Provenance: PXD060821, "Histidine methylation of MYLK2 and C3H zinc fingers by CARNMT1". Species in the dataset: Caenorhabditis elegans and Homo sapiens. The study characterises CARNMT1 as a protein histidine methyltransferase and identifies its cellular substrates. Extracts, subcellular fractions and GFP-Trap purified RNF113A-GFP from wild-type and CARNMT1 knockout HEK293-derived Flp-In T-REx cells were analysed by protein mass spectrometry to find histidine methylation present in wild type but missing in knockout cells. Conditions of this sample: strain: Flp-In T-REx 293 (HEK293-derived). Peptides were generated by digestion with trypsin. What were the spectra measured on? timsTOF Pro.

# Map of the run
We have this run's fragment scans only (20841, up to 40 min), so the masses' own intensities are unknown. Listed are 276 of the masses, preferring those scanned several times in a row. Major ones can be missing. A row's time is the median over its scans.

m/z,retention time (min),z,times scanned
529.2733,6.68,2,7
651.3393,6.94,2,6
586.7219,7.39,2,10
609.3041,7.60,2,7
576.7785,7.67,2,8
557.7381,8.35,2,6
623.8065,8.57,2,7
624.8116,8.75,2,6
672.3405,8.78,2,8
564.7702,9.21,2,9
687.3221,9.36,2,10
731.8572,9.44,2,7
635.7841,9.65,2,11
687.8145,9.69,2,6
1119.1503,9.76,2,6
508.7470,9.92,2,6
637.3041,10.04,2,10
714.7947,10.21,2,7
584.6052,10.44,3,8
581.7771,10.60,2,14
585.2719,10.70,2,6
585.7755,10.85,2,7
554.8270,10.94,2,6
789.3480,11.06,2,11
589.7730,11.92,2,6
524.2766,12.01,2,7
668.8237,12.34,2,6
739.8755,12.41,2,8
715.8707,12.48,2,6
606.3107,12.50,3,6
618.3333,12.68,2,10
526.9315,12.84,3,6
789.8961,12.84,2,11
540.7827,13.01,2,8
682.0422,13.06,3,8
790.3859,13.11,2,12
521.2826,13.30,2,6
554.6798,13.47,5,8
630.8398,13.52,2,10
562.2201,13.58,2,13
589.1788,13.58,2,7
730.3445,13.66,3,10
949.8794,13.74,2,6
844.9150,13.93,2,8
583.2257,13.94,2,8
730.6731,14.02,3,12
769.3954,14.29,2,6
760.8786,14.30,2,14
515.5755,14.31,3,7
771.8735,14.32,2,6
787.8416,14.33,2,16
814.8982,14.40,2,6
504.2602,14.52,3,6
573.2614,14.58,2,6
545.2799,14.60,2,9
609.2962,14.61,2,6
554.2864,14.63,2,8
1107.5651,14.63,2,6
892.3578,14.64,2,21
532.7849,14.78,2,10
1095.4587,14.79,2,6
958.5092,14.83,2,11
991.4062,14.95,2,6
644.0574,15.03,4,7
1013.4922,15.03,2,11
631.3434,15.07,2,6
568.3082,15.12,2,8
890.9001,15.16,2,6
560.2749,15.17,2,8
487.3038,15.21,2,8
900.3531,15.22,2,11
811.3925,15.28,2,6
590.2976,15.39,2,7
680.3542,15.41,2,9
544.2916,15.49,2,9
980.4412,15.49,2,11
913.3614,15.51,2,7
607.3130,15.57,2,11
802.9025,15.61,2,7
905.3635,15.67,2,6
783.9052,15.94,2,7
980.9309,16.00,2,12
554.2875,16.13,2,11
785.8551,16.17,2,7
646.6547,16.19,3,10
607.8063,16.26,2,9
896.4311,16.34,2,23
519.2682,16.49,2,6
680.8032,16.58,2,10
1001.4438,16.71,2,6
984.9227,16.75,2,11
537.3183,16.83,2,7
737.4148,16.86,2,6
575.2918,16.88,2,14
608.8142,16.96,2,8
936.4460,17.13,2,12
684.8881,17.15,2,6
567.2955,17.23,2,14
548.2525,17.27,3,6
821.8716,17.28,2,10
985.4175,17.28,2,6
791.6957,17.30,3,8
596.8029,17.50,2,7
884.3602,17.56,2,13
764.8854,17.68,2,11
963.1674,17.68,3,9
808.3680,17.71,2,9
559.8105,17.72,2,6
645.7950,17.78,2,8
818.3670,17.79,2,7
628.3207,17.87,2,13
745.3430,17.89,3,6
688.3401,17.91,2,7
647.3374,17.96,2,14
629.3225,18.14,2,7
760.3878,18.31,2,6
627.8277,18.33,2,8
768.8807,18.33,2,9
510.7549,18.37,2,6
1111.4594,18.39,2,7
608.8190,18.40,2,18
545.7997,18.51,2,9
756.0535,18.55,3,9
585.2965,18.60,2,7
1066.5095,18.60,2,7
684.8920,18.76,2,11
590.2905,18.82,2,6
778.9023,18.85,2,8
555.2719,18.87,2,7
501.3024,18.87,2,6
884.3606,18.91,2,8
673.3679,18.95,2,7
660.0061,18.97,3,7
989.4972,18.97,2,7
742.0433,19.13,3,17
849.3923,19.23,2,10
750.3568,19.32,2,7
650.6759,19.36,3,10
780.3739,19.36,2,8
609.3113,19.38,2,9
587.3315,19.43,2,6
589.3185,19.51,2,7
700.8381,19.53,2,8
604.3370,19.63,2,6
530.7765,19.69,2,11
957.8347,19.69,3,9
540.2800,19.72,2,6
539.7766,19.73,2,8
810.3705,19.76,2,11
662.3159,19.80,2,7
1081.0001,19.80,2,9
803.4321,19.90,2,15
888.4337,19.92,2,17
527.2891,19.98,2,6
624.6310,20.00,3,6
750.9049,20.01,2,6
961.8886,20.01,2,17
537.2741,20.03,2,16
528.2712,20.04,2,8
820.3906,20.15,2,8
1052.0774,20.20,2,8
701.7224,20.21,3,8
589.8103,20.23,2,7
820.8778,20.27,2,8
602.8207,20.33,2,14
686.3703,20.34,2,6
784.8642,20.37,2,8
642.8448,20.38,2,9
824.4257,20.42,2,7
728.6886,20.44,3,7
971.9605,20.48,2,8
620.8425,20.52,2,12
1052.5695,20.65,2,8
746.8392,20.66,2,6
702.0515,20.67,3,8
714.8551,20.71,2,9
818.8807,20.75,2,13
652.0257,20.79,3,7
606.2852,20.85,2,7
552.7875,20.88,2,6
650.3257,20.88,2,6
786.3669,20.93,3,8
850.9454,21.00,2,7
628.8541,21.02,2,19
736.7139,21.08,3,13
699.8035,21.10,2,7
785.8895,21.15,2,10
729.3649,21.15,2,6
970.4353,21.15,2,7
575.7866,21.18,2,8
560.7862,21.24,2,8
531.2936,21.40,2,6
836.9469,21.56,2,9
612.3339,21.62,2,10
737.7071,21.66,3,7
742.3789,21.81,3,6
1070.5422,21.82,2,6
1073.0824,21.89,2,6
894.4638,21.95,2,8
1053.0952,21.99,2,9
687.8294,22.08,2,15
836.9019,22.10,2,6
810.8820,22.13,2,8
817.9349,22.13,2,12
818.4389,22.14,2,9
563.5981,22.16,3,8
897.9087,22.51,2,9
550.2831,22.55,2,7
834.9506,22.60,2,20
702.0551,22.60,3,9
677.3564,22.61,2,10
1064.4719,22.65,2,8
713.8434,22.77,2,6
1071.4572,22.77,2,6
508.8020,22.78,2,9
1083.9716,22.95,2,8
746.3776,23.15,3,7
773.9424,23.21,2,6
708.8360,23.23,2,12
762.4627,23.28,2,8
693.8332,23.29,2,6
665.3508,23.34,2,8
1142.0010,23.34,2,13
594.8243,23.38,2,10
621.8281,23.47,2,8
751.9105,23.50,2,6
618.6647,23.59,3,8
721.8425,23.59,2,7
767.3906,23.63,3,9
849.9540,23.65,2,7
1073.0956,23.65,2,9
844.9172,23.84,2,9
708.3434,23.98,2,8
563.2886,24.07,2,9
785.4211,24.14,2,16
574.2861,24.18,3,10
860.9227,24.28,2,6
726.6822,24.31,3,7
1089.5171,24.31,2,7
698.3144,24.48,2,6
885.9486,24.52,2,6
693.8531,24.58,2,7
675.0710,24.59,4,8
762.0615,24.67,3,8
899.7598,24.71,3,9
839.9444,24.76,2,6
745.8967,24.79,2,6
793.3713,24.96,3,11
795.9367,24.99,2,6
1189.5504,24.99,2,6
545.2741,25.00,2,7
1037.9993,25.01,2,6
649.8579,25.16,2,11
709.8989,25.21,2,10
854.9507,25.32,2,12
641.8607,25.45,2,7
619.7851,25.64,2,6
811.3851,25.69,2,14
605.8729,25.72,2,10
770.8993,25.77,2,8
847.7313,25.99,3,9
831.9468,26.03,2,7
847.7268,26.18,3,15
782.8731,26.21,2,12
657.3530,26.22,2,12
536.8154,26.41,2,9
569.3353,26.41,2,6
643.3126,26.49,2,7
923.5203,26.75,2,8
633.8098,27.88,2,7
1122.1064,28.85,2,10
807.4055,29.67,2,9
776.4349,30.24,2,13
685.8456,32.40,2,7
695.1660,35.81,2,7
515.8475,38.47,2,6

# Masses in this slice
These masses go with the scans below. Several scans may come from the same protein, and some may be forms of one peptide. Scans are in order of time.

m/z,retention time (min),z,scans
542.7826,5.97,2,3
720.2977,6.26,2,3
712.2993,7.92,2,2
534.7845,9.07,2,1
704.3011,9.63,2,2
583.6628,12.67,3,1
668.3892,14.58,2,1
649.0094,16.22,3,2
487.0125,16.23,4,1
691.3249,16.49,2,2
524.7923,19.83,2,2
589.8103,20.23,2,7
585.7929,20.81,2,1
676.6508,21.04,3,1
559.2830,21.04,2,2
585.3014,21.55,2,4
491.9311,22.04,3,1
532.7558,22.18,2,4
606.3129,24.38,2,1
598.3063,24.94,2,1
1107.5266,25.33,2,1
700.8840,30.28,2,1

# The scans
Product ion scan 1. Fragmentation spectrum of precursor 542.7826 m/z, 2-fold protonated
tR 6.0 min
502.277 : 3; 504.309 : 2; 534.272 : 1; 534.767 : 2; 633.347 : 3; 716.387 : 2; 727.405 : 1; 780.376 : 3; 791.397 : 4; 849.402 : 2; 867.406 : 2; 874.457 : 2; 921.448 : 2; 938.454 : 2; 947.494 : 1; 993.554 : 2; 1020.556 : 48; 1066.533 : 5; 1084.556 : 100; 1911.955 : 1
Identified fragments: y7 (791.397), y8 +R (947.494), b4 (504.309), b5 +E (633.347), b6 +M(ox) (780.376), b7 +S (867.406), b8 +A (938.454), b6-CH4SO (716.387), b7-H2O (849.402), b8-CH4SO (874.457), precursor-NH3++ (534.272), precursor (1084.556)
Leading candidate: HRPLEM(ox)SAK
Probability correct: 0.90
Other candidates: none found
From: Ribosomal RNA processing protein 36 homolog (RRP36, Q96EU6, Homo sapiens)

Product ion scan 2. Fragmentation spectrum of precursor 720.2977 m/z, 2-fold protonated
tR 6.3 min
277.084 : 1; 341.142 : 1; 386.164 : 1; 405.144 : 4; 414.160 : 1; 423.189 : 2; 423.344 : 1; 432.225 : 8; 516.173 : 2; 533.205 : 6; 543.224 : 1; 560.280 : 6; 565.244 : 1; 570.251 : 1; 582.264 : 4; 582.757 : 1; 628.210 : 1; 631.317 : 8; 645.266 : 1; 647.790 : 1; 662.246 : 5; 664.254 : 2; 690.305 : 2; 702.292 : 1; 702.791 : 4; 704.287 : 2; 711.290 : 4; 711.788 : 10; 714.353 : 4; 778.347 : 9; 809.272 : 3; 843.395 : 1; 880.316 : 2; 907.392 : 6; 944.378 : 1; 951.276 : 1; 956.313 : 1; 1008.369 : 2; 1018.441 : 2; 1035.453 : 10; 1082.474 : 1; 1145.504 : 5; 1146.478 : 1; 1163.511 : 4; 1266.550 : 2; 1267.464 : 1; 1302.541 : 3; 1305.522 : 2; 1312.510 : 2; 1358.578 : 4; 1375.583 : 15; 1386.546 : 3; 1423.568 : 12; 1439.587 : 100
Identified fragments: y3 +QER (432.225), y4 +Q (560.280), y5 +A (631.317), y6 +M(ox) (778.347), y7 +E (907.392), y8 +Q (1035.453), y9 +Q (1163.511), y9++ (582.264), b2 +M(ox)E (277.084), b3 +Q (405.144), b4 +Q (533.205), b5 +E (662.246), b6 +M(ox) (809.272), b7 +A (880.316), b8 +Q (1008.369), y6-CH4SO (714.353), y7-CH4SO (843.395), y8-NH3 (1018.441), y9-H2O (1145.504), y9-NH3 (1146.478), b4-NH3 (516.173), b8-CH4SO (944.378), precursor-H2O++ (711.290), precursor-NH3++ (711.788), precursor (1439.587), internal EQQ (386.164)
Leading candidate: M(ox)EQQEM(ox)AQQER
Probability correct: 0.99
Other candidates: none found
From: Ribosomal RNA processing protein 36 homolog (RRP36, Q96EU6, Homo sapiens)

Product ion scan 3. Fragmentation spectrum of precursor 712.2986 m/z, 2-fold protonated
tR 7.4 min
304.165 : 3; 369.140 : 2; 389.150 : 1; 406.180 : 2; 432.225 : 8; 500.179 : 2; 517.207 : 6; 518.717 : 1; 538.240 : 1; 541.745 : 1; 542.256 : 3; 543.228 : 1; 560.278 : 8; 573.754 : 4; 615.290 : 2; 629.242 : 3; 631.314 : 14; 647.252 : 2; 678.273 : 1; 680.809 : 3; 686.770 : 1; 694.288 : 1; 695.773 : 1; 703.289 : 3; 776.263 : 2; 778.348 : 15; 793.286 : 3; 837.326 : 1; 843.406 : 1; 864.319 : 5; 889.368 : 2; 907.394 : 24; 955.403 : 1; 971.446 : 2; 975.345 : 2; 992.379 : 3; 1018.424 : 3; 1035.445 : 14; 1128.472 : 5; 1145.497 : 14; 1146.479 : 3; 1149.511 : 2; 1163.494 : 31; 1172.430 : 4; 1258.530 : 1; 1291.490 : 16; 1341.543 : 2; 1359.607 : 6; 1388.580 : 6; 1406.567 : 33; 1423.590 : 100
Compared with scan 2, the neutral mass is about 16.00 Da lighter. Recurring here: that scan's y3, y4, y5, y6, y7, y8 and y9. Moved by the same mass: scan 2's b3 to 389.150, b4 to 517.207, b6 to 793.286, b7 to 864.319, b8 to 992.379.
Identified fragments: y2 +ER (304.165), y3 +Q (432.225), y4 +Q (560.278), y5 +A (631.314), y6 +M(ox) (778.348), y7 +E (907.394), y8 +Q (1035.445), y9 +Q (1163.494), b3 +MEQ (389.150), b4 +Q (517.207), b6 +EM(ox) (793.286), b7 +A (864.319), b8 +Q (992.379), y7-H2O (889.368), y8-NH3 (1018.424), y9-H2O (1145.497), y9-NH3 (1146.479), y9-NH3++ (573.754), b4-NH3 (500.179), b6-NH3 (776.263), b8-NH3 (975.345), precursor-H2O++ (703.289), precursor (1423.590)
Leading candidate: MEQQEM(ox)AQQER
Probability correct: 0.99
Other candidates: none found
From: Ribosomal RNA processing protein 36 homolog (RRP36, Q96EU6, Homo sapiens)

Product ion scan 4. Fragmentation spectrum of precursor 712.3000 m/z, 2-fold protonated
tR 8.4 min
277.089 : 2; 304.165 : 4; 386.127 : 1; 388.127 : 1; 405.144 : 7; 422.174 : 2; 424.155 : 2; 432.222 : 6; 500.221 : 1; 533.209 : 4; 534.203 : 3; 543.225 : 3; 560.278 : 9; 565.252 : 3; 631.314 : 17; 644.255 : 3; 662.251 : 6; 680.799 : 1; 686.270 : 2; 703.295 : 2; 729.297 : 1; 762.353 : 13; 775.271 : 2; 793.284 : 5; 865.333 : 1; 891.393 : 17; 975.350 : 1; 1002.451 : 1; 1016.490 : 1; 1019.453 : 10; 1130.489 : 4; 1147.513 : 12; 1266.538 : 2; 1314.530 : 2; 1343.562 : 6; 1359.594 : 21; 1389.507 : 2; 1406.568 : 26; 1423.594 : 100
The same precursor as scan 3. A modification may sit on another residue here, which would move the fragments between the two sites. Shared peaks include that scan's b6, y2, y3, y4 and y5.
Identified fragments: y2 +ER (304.165), y3 +Q (432.222), y4 +Q (560.278), y5 +A (631.314), y6 +M (762.353), y7 +E (891.393), y8 +Q (1019.453), y9 +Q (1147.513), b2 +M(ox)E (277.089), b3 +Q (405.144), b4 +Q (533.209), b5 +E (662.251), b6 +M (793.284), y9-NH3 (1130.489), y9-H2O++ (565.252), b6-H2O (775.271), b8-NH3 (975.350), precursor-H2O++ (703.295), precursor (1423.594)
Leading candidate: M(ox)EQQEMAQQER
Probability correct: 0.99
Other candidates: none found
From: Ribosomal RNA processing protein 36 homolog (RRP36, Q96EU6, Homo sapiens)

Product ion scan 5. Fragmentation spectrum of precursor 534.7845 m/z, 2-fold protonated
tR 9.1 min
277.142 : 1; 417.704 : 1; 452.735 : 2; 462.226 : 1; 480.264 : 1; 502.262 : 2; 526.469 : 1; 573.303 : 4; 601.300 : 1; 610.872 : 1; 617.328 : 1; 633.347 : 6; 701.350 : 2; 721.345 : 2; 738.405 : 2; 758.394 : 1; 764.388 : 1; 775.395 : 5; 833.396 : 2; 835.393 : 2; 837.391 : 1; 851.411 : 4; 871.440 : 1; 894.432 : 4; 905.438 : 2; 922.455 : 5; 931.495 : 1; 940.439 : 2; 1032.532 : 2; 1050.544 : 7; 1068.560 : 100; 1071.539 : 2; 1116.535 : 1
Compared with scan 1, this peptide measures about 16.00 Da lighter. Recurring here: that scan's b5. Moved by the same mass: scan 1's b6 to 764.388, b7 to 851.411, b8 to 922.455, y7 to 775.395, y8 to 931.495.
Identified fragments: y7 (775.395), y8 +R (931.495), b5 (633.347), b6 +M (764.388), b7 +S (851.411), b8 +A (922.455), b2-NH3 (277.142), b7-H2O (833.396), b7-NH3++ (417.704), b8-NH3 (905.438), b8-H2O++ (452.735), precursor (1068.560)
Leading candidate: HRPLEMSAK
Probability correct: 0.99
Other candidates: none found
From: Ribosomal RNA processing protein 36 homolog (RRP36, Q96EU6, Homo sapiens)

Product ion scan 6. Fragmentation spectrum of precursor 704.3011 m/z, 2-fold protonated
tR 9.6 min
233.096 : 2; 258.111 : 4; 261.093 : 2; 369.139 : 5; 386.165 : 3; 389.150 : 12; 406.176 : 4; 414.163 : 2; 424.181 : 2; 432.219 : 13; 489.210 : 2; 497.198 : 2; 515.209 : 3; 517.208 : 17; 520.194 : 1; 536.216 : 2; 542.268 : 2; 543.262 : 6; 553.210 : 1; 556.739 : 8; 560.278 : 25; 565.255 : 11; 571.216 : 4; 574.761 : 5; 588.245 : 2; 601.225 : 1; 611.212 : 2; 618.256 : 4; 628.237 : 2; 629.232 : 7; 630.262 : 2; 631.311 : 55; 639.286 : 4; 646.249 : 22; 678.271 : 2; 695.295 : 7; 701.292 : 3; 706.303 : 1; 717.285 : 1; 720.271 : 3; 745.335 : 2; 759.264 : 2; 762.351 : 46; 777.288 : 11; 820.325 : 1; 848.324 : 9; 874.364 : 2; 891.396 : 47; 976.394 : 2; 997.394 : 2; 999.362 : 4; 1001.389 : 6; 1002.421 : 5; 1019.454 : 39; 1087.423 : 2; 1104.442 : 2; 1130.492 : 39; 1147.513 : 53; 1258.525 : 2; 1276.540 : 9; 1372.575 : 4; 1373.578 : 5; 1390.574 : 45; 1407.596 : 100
Relative to scan 3, the neutral mass is about 15.99 Da lighter. The peaks in common include scan 3's b3, b4, y3, y4 and y5. Moved by the same mass: scan 3's b6 to 777.288, b7 to 848.324, b8 to 976.394, y6 to 762.351, y7 to 891.396.
Identified fragments: y3 +QER (432.219), y4 +Q (560.278), y5 +A (631.311), y6 +M (762.351), y7 +E (891.396), y8 +Q (1019.454), y9 +Q (1147.513), b2 +ME (261.093), b3 +Q (389.150), b4 +Q (517.208), b5 +E (646.249), b6 +M (777.288), b7 +A (848.324), b8 +Q (976.394), b9 +Q (1104.442), y4-H2O (542.268), y6-NH3 (745.335), y7-NH3 (874.364), y8-NH3 (1002.421), y9-NH3 (1130.492), y9-H2O++ (565.255), y10-NH3++ (630.262), b5-H2O (628.237), b9-NH3 (1087.423), a2 (233.096), a4 (489.210), a5 (618.256), a7 (820.325), precursor-H2O++ (695.295), precursor (1407.596), internal EQQ (386.165), internal EQQE (515.209)
Leading candidate: MEQQEMAQQER
Probability correct: 0.99
Other candidates: none found
From: Ribosomal RNA processing protein 36 homolog (RRP36, Q96EU6, Homo sapiens)

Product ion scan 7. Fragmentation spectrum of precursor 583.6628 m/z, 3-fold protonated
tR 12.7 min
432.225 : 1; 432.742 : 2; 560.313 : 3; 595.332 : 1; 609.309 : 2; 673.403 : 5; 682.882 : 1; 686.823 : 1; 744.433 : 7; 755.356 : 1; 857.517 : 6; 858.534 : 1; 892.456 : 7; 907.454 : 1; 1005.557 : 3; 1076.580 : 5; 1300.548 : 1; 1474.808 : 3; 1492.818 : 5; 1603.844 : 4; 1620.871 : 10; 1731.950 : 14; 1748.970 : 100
Identified fragments: y4 (560.313), y5 +L (673.403), y6 +A (744.433), y7 +L (857.517), y11++ (682.882), y12 +Q (1492.818), y13 +Q (1620.871), b7 (892.456), b9 +LA (1076.580), b10++ +L (595.332), y12-H2O (1474.808), y13-NH3 (1603.844), precursor (1748.970)
Leading candidate: KQQQELHLALKQER
Probability correct: 0.99
Other candidates: none found
From: Ribosomal RNA processing protein 36 homolog (RRP36, Q96EU6, Homo sapiens)

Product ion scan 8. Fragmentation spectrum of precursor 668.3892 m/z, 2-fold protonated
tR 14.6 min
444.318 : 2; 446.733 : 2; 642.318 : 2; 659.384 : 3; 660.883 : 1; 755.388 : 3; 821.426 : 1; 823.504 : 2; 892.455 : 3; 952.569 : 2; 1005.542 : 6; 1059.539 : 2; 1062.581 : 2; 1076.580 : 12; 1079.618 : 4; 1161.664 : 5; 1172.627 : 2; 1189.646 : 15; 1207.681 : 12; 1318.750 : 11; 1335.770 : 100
Compared with scan 7, the neutral mass is about 413.20 Da lighter. Recurring here: scan 7's b7 and b9. Shifted by that mass: scan 7's y7 to 444.318 (y4 here), y12 to 1079.618 (y9 here), y13 to 1207.681 (y10 here).
Identified fragments: y4 (444.318), y7 +ELH (823.504), y9 +QQ (1079.618), y10 +Q (1207.681), b5 (642.318), b7 +LH (892.455), b7++ (446.733), b8 +L (1005.542), b9 +A (1076.580), b10 +L (1189.646), y9-NH3 (1062.581), b9-NH3 (1059.539), b10-NH3 (1172.627), a10 (1161.664), precursor-H2O++ (659.384), precursor (1335.770)
Leading candidate: KQQQELHLALK
Probability correct: 0.99
Other candidates: none found
From: Ribosomal RNA processing protein 36 homolog (RRP36, Q96EU6, Homo sapiens)

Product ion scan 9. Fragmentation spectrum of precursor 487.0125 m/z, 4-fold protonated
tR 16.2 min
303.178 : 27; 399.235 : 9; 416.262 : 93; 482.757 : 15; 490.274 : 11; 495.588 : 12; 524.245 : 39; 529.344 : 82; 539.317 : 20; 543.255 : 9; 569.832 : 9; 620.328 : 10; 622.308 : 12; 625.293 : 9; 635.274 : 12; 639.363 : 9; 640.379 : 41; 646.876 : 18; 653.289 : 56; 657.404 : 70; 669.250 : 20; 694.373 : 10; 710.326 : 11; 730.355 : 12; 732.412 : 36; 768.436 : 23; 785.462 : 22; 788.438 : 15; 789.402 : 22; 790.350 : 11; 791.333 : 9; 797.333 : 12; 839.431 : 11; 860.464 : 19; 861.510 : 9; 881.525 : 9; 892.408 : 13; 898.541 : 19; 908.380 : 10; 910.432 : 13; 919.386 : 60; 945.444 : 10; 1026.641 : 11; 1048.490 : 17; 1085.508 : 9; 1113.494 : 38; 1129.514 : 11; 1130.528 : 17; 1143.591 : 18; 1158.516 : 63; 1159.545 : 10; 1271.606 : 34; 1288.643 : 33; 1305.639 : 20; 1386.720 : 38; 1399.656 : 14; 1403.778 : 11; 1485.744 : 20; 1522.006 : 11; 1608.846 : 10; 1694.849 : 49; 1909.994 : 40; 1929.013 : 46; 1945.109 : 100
Identified fragments: y2 +QR (303.178), y3 +L (416.262), y4 +L (529.344), y5 +Q (657.404), y6 +Q (785.462), y7 +L (898.541), y8 +K (1026.641), y10++ +HE (646.876), b5 (524.245), b6 +E (653.289), b7 +H (790.350), b8 +E (919.386), b11 +KLQ (1288.643), y3-NH3 (399.235), y5-NH3 (640.379), y6-NH3 (768.436), y7-NH3 (881.525), y9-NH3++ (569.832), y11-H2O (1403.778), y14-NH3++ (839.431), b6-H2O (635.274), b11-NH3 (1271.606), b12-NH3 (1399.656), a6 (625.293), precursor-NH3++++ (482.757)
Leading candidate: HLSGEEHEKLQQLLQR
Probability correct: 0.99
Other candidates: none found
From: Ribosomal RNA processing protein 36 homolog (RRP36, Q96EU6, Homo sapiens)

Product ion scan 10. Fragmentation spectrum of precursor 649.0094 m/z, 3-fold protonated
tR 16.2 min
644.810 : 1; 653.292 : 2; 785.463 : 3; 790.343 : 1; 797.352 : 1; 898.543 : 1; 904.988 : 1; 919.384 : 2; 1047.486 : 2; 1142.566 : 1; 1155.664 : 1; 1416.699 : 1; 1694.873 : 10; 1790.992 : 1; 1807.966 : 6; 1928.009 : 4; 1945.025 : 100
Same neutral mass as scan 9, in a different charge state and at about the same time. The peaks in common include that scan's b6, b7, b8, y6 and y7.
Identified fragments: y6 (785.463), y7 +L (898.543), y9 +EK (1155.664), y14 (1694.873), y15 +L (1807.966), b6 (653.292), b7 +H (790.343), b8 +E (919.384), b9 +K (1047.486), b11++ +LQ (644.810), b12 +Q (1416.699), b10-H2O (1142.566), precursor (1945.025)
Leading candidate: HLSGEEHEKLQQLLQR
Probability correct: 0.99
Other candidates: none found
From: Ribosomal RNA processing protein 36 homolog (RRP36, Q96EU6, Homo sapiens)

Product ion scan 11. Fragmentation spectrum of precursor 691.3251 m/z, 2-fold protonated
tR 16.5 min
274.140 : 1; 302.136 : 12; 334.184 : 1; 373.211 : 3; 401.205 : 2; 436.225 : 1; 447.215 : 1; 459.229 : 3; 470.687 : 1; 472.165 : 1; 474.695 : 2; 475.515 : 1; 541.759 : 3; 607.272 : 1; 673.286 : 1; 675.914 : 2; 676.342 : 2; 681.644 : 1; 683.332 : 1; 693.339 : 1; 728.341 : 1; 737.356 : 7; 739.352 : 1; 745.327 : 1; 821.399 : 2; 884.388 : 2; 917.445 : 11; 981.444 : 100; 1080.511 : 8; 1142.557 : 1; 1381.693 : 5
Identified fragments: y3 +NFR (436.225), y6 +TAE (737.356), y7 +M(ox) (884.388), y8 +P (981.444), y9 +V (1080.511), b3 +SDV (302.136), b4 +V (401.205), y8-CH4SO (917.445), b7-H2O (728.341), a3 (274.140)
Leading candidate: SDVVPM(ox)TAENFR
Probability correct: 0.90
Other candidates: none found
From: Peptidyl-prolyl cis-trans isomerase E (PPIE, Q9UNP9, Homo sapiens)

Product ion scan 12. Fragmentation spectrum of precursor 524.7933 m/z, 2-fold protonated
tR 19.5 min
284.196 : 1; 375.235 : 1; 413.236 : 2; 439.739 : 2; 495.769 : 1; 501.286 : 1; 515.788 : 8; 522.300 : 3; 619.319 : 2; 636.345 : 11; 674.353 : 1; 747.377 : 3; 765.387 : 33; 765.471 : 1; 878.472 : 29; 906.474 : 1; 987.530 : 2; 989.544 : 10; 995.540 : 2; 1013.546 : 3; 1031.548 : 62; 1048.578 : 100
Identified fragments: y3 +LSR (375.235), y4 +F (522.300), y5 +N (636.345), y6 +E (765.387), y7 +L (878.472), y7++ (439.739), b2 +(ac)-KL (284.196), b3 +E (413.236), b5 +NF (674.353), y5-NH3 (619.319), y6-H2O (747.377), precursor-H2O++ (515.788), precursor (1048.578)
Leading candidate: (ac)-KLENFLSR
Probability correct: 0.90
Other candidates: none found
From: Ribosomal RNA processing protein 36 homolog (RRP36, Q96EU6, Homo sapiens)

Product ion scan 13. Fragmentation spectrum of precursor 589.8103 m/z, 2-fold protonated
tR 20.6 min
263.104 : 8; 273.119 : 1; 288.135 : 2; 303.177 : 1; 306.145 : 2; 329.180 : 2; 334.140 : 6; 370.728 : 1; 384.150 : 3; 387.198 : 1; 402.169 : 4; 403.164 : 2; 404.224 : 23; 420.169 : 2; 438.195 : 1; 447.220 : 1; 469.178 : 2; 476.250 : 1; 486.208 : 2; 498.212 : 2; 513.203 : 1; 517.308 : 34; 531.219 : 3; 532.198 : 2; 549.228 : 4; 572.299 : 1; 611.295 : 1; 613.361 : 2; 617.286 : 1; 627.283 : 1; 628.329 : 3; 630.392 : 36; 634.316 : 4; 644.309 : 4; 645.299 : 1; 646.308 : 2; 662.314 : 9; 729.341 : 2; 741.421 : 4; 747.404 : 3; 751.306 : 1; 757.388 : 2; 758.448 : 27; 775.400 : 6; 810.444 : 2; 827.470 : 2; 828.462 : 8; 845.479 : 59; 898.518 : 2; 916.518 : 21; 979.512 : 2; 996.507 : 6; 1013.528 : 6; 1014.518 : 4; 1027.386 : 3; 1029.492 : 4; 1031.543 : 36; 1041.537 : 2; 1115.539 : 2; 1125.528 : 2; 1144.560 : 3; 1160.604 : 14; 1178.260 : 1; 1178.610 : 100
Identified fragments: y2 +QR (303.177), y5 +ETE (662.314), y6 +L (775.400), y8 +KQ (1031.543), b3 +FKQ (404.224), b4 +L (517.308), b6 +ET (747.404), y5-H2O (644.309), y6-H2O (757.388), y8-H2O (1013.528), y8-NH3 (1014.518), b3-NH3 (387.198), precursor (1178.610)
Leading candidate: FKQLETEQR
Probability correct: 0.65
Other candidates: YQELQITAGR, probability 0.10
More than one peptide fits the precursor and some of the fragments.
From: Phosducin-like protein (PDCL, Q13371, Homo sapiens), if the peptide is right

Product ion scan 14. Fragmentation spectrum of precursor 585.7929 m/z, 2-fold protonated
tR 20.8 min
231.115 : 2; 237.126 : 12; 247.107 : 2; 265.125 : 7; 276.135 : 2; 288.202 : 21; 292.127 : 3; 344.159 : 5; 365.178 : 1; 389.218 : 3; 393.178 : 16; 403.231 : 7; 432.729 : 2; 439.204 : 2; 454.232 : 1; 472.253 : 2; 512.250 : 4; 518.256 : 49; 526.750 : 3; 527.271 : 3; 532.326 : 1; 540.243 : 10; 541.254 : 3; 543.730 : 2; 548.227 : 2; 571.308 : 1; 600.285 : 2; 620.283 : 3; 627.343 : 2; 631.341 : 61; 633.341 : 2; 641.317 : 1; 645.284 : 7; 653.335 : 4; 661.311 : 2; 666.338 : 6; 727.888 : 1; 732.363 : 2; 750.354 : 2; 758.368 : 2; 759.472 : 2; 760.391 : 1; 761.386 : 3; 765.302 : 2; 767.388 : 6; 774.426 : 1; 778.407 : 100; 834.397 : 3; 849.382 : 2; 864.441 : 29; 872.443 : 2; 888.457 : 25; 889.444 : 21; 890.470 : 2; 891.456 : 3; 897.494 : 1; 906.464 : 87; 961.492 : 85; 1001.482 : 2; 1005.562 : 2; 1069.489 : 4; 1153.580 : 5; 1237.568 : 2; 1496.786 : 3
Identified fragments: y2 +IR (288.202), y3 +D (403.231), y4 +N(deam) (518.256), y5 +L (631.341), y6 +F (778.407), y7 +Q (906.464), b3 +TYQ (393.178), b4 +F (540.243), b5 +L (653.335), y6-H2O (760.391), y6-NH3 (761.386), y7-H2O (888.457), y7-NH3 (889.444), y8-NH3++ (526.750), b2-H2O (247.107), b6-H2O (750.354), a2 (237.126), a3 (365.178), a4 (512.250), internal QF (276.135), internal YQ (292.127), internal QFL (389.218)
Leading candidate: TYQFLN(deam)DIR
Probability correct: 0.99
Other candidates: none found
From: Ribosomal RNA processing protein 36 homolog (RRP36, Q96EU6, Homo sapiens)

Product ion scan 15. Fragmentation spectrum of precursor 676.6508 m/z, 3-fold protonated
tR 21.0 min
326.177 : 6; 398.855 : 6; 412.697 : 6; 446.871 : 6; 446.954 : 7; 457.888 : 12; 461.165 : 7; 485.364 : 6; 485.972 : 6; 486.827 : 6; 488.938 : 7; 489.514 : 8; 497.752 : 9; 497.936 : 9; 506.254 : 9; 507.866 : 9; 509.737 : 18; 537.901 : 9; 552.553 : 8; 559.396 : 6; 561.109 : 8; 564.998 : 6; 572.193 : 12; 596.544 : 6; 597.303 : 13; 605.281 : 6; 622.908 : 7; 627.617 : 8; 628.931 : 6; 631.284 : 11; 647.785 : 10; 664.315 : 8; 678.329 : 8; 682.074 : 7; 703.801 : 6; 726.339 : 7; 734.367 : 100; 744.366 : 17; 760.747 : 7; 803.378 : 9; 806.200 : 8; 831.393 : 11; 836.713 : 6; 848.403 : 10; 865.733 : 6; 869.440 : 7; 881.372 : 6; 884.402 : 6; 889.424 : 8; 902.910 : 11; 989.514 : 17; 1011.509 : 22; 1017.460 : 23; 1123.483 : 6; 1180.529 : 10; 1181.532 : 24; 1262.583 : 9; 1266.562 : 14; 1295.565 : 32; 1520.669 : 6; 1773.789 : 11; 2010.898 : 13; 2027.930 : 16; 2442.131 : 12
Identified fragments: y6 (734.367), y7 +N (848.403), b5 (631.284), b6 +L (744.366), b7 +S (831.393), b9 +GE (1017.460), b10 +Y (1180.529), b11++ +N (647.785), b13 +PE (1520.669), y9-NH3 (1123.483), y11-H2O (1266.562), precursor (2027.930)
Leading candidate: PRFDDLSGEYNPEVFDK
Probability correct: 0.90
Other candidates: none found
From: Ribosomal RNA processing protein 36 homolog (RRP36, Q96EU6, Homo sapiens)

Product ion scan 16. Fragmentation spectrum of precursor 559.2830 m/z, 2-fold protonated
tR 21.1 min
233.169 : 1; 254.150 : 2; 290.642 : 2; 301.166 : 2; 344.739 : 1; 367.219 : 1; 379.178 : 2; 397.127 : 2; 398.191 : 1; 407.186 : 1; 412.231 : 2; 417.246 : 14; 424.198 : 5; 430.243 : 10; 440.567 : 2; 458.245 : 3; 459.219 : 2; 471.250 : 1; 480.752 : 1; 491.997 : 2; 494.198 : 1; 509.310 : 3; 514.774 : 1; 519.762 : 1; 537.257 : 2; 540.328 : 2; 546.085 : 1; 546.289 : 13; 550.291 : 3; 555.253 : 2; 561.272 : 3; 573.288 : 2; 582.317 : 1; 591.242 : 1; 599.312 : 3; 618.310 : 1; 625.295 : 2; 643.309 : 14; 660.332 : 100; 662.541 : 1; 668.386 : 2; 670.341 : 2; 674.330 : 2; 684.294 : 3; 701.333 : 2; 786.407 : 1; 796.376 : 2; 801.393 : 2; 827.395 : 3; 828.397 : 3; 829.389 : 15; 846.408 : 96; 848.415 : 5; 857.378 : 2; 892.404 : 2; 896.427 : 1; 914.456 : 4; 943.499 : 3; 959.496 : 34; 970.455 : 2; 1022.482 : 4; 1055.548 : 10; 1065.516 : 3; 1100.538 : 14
Identified fragments: y3 +IER (417.246), y4 +E (546.289), y5 +N (660.332), y6 +W (846.408), y7 +L (959.496), b4 (458.245), b6 +NE (701.333), y5-NH3 (643.309), y6-H2O (828.397), y6-NH3 (829.389), y7-H2O++ (471.250), b3-H2O (254.150), b5-NH3 (555.253), b6-NH3 (684.294), a4 (430.243)
Leading candidate: GTLWNEIER
Probability correct: 0.99
Other candidates: none found
From: Serine/threonine-protein kinase 16 (STK16, O75716, Homo sapiens)

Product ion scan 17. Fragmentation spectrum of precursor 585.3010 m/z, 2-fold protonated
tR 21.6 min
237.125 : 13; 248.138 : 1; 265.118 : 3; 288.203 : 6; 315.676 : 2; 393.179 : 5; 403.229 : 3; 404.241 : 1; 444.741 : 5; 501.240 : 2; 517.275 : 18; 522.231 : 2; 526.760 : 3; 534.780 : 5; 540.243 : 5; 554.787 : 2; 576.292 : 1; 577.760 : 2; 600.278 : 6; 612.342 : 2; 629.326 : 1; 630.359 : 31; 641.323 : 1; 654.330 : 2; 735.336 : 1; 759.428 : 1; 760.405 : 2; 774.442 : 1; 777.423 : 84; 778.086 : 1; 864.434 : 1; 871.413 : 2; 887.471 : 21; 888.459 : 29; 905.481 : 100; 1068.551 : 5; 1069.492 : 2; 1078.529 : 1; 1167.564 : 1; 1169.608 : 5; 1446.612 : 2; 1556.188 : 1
Relative to scan 14, the neutral mass is about 0.98 Da lighter. The peaks in common include scan 14's b3, b4, y2 and y3. Moved by the same mass: that scan's y4 to 517.275, y5 to 630.359, y6 to 777.423, y7 to 905.481.
Identified fragments: y2 +IR (288.203), y3 +D (403.229), y4 +N (517.275), y5 +L (630.359), y5++ (315.676), y6 +F (777.423), y7 +Q (905.481), y8 +Y (1068.551), y8++ (534.780), b2 +TY (265.118), b3 +Q (393.179), b4 +F (540.243), y5-H2O (612.342), y6-H2O (759.428), y6-NH3 (760.405), y7-H2O (887.471), y7-NH3 (888.459), y7-NH3++ (444.741), b4-H2O (522.231), a2 (237.125), precursor-H2O++ (576.292)
Leading candidate: TYQFLNDIR
Probability correct: 0.99
Other candidates: none found
From: Ribosomal RNA processing protein 36 homolog (RRP36, Q96EU6, Homo sapiens)

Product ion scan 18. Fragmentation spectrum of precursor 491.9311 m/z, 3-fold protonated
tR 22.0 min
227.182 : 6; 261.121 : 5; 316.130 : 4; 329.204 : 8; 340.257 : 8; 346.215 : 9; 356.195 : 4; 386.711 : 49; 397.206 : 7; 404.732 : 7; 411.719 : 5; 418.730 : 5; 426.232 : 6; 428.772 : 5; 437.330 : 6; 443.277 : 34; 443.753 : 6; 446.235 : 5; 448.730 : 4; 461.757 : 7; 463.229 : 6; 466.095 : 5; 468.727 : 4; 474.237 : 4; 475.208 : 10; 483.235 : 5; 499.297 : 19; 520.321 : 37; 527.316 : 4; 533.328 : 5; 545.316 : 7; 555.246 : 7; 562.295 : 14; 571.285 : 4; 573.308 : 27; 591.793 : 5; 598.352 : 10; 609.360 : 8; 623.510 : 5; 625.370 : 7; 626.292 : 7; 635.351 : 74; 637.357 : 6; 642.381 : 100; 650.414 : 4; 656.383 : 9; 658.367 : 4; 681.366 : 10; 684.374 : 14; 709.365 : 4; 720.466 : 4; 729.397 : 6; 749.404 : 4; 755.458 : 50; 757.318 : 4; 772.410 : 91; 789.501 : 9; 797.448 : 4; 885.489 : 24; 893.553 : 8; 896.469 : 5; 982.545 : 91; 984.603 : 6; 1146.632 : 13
Identified fragments: no assignments
Leading candidate: unknown

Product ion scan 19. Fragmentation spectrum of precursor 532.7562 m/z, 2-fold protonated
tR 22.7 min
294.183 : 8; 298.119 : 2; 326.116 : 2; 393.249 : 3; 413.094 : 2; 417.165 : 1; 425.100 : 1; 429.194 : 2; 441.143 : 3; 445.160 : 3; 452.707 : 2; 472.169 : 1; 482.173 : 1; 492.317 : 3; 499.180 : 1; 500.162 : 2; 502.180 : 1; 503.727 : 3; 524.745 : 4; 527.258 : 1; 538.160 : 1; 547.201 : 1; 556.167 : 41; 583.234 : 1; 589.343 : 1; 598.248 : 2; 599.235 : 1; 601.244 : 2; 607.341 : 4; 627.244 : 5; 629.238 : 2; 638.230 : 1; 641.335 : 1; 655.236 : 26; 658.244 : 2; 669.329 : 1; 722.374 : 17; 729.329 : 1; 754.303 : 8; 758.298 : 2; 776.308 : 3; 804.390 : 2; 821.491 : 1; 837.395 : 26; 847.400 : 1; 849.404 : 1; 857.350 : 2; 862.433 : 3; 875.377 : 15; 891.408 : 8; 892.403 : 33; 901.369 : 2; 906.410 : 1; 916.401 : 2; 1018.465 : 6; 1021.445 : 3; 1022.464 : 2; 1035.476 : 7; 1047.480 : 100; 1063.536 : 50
Identified fragments: no assignments
Leading candidate: none found

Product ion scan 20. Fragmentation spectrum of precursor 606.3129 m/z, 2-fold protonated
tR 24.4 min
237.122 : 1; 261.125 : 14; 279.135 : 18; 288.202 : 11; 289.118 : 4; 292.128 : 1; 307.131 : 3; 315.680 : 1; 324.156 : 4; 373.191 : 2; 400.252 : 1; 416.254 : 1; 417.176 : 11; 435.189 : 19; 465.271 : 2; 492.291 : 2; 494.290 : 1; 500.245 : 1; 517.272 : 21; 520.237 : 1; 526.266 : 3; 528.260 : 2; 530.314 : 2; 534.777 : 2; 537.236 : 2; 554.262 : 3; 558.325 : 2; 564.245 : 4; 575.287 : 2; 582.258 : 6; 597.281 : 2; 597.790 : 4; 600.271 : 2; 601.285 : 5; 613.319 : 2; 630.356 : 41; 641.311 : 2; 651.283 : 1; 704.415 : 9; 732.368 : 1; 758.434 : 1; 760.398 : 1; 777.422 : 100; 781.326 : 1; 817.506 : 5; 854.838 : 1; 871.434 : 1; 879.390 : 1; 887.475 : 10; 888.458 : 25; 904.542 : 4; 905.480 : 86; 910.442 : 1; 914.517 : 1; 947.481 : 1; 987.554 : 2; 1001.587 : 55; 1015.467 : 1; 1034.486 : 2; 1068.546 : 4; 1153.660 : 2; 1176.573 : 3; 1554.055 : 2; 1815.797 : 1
Relative to scan 17, the neutral mass is about 42.02 Da heavier. Recurring here: scan 17's y2, y4, y5, y5++, y6, y7, y8 and y8++. Shifted by that mass: that scan's b4 to 582.258.
Identified fragments: y2 +IR (288.202), y4 +ND (517.272), y5 +L (630.356), y5++ (315.680), y6 +F (777.422), y7 +Q (905.480), y8 +Y (1068.546), y8++ (534.777), b2 +(ac)-TY (307.131), b3 +Q (435.189), b4 +F (582.258), y4-NH3 (500.245), y5-NH3 (613.319), y6-NH3 (760.398), y7-H2O (887.475), y7-NH3 (888.458), y8-NH3++ (526.266), b2-H2O (289.118), b3-H2O (417.176), b4-H2O (564.245), a2 (279.135), a4 (554.262), precursor-NH3++ (597.790), internal YQ (292.128)
Leading candidate: (ac)-TYQFLNDIR
Probability correct: 0.85
Other candidates: none found
From: Ribosomal RNA processing protein 36 homolog (RRP36, Q96EU6, Homo sapiens)

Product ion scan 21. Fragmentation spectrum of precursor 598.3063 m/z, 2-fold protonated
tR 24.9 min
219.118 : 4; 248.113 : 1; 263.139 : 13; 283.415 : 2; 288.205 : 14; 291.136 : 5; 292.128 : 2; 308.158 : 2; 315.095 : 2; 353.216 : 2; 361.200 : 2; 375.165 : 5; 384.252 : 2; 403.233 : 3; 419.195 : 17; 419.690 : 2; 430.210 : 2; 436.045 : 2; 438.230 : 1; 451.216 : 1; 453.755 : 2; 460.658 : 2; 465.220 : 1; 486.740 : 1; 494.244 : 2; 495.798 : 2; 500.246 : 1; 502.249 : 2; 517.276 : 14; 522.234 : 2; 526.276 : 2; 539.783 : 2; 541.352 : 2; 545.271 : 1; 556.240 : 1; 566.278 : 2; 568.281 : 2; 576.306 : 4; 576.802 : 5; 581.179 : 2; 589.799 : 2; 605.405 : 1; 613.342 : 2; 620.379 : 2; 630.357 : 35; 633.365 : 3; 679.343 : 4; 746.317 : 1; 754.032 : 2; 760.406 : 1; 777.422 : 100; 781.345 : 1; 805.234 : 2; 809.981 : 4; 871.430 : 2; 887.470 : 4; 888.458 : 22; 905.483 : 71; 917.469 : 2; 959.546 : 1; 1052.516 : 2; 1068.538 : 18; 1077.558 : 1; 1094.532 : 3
Relative to scan 17, this peptide measures about 26.01 Da heavier. Shared peaks include scan 17's y2, y3, y4, y5, y6, y7 and y8. Moved by the same mass: that scan's b2 to 291.136, b3 to 419.195.
Identified fragments: y2 +IR (288.205), y3 +D (403.233), y4 +N (517.276), y5 +L (630.357), y6 +F (777.422), y7 +Q (905.483), y8 +Y (1068.538), b2 +(+26)-TY (291.136), b3 +Q (419.195), b5 +FL (679.343), y4-NH3 (500.246), y5-NH3 (613.342), y6-NH3 (760.406), y7-H2O (887.470), y7-NH3 (888.458), a2 (263.139), precursor-NH3++ (589.799), internal YQ (292.128)
Leading candidate: (+26)-TYQFLNDIR
Probability correct: 0.85
Other candidates: none found
From: Ribosomal RNA processing protein 36 homolog (RRP36, Q96EU6, Homo sapiens)

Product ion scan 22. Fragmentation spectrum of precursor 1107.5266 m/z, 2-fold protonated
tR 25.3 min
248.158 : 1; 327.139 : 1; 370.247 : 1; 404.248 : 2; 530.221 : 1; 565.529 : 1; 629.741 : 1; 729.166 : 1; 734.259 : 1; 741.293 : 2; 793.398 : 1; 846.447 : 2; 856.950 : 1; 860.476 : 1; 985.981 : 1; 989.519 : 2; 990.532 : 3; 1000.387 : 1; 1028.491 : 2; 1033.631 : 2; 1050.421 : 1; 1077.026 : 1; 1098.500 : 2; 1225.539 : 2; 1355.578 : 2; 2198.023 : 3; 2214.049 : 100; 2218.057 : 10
Identified fragments: y2 +TK (248.158), y4 +VG (404.248), y8 (860.476), y9 +E (989.519), y18++ (1028.491), b11 (1225.539), precursor (2214.049)
Leading candidate: GTSNM(ox)SFEELLELQSQVGTK
Probability correct: 0.90
Other candidates: none found
From: Ribosomal RNA processing protein 36 homolog (RRP36, Q96EU6, Homo sapiens)

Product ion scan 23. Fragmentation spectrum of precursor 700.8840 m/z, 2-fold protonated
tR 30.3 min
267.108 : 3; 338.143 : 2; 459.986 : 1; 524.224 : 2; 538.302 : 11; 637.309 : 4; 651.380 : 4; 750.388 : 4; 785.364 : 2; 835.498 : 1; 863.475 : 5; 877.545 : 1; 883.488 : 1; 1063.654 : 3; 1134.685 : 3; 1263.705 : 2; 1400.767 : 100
Identified fragments: y4 (538.302), y5 +L (651.380), y7 +LL (877.545), y8 +W (1063.654), y9 +A (1134.685), y10 +E (1263.705), b2 +HE (267.108), b3 +A (338.143), b4 +W (524.224), b5 +L (637.309), b6 +L (750.388), b7 +L (863.475), precursor (1400.767)
Leading candidate: HEAWLLLPFFK
Probability correct: 0.99
Other candidates: none found
From: Serine/threonine-protein kinase 16 (STK16, O75716, Homo sapiens)

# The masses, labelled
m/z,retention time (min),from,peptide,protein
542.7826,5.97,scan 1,HRPLEM(ox)SAK,RRP36
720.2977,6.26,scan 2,M(ox)EQQEM(ox)AQQER,RRP36
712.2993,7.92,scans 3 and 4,MEQQEM(ox)AQQER,RRP36
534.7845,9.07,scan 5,HRPLEMSAK,RRP36
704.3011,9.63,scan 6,MEQQEMAQQER,RRP36
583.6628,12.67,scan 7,KQQQELHLALKQER,RRP36
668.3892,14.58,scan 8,KQQQELHLALK,RRP36
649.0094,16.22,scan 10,HLSGEEHEKLQQLLQR,RRP36
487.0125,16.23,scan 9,HLSGEEHEKLQQLLQR,RRP36
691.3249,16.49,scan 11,SDVVPM(ox)TAENFR,PPIE
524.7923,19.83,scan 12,(ac)-KLENFLSR,RRP36
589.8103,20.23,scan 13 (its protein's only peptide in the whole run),FKQLETEQR (uncertain),"PDCL, if the peptide is right (rests on one peptide)"
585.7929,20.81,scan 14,TYQFLN(deam)DIR,RRP36
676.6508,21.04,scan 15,PRFDDLSGEYNPEVFDK,RRP36
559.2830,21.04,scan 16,GTLWNEIER,STK16
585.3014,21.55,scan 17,TYQFLNDIR,RRP36
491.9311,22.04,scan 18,unknown,-
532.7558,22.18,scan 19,unknown,-
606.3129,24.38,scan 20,(ac)-TYQFLNDIR,RRP36
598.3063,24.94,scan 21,(+26)-TYQFLNDIR,RRP36
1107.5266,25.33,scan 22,GTSNM(ox)SFEELLELQSQVGTK,RRP36
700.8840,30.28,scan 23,HEAWLLLPFFK,STK16

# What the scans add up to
- Scans 1, 2, 3, 4, 5, 6, 7, 8, 9, 10, 12, 14, 15, 17, 20, 21 and 22: 9 peptides of Ribosomal RNA processing protein 36 homolog (RRP36, Q96EU6, Homo sapiens). These scans cover residues 44-63, 92-100, 120-145, 159-199 and 234-241 of its 259 residues.
- Scans 16 and 23: 2 peptides of Serine/threonine-protein kinase 16 (STK16, O75716, Homo sapiens). These scans cover residues 92-102 and 104-112 of its 305 residues.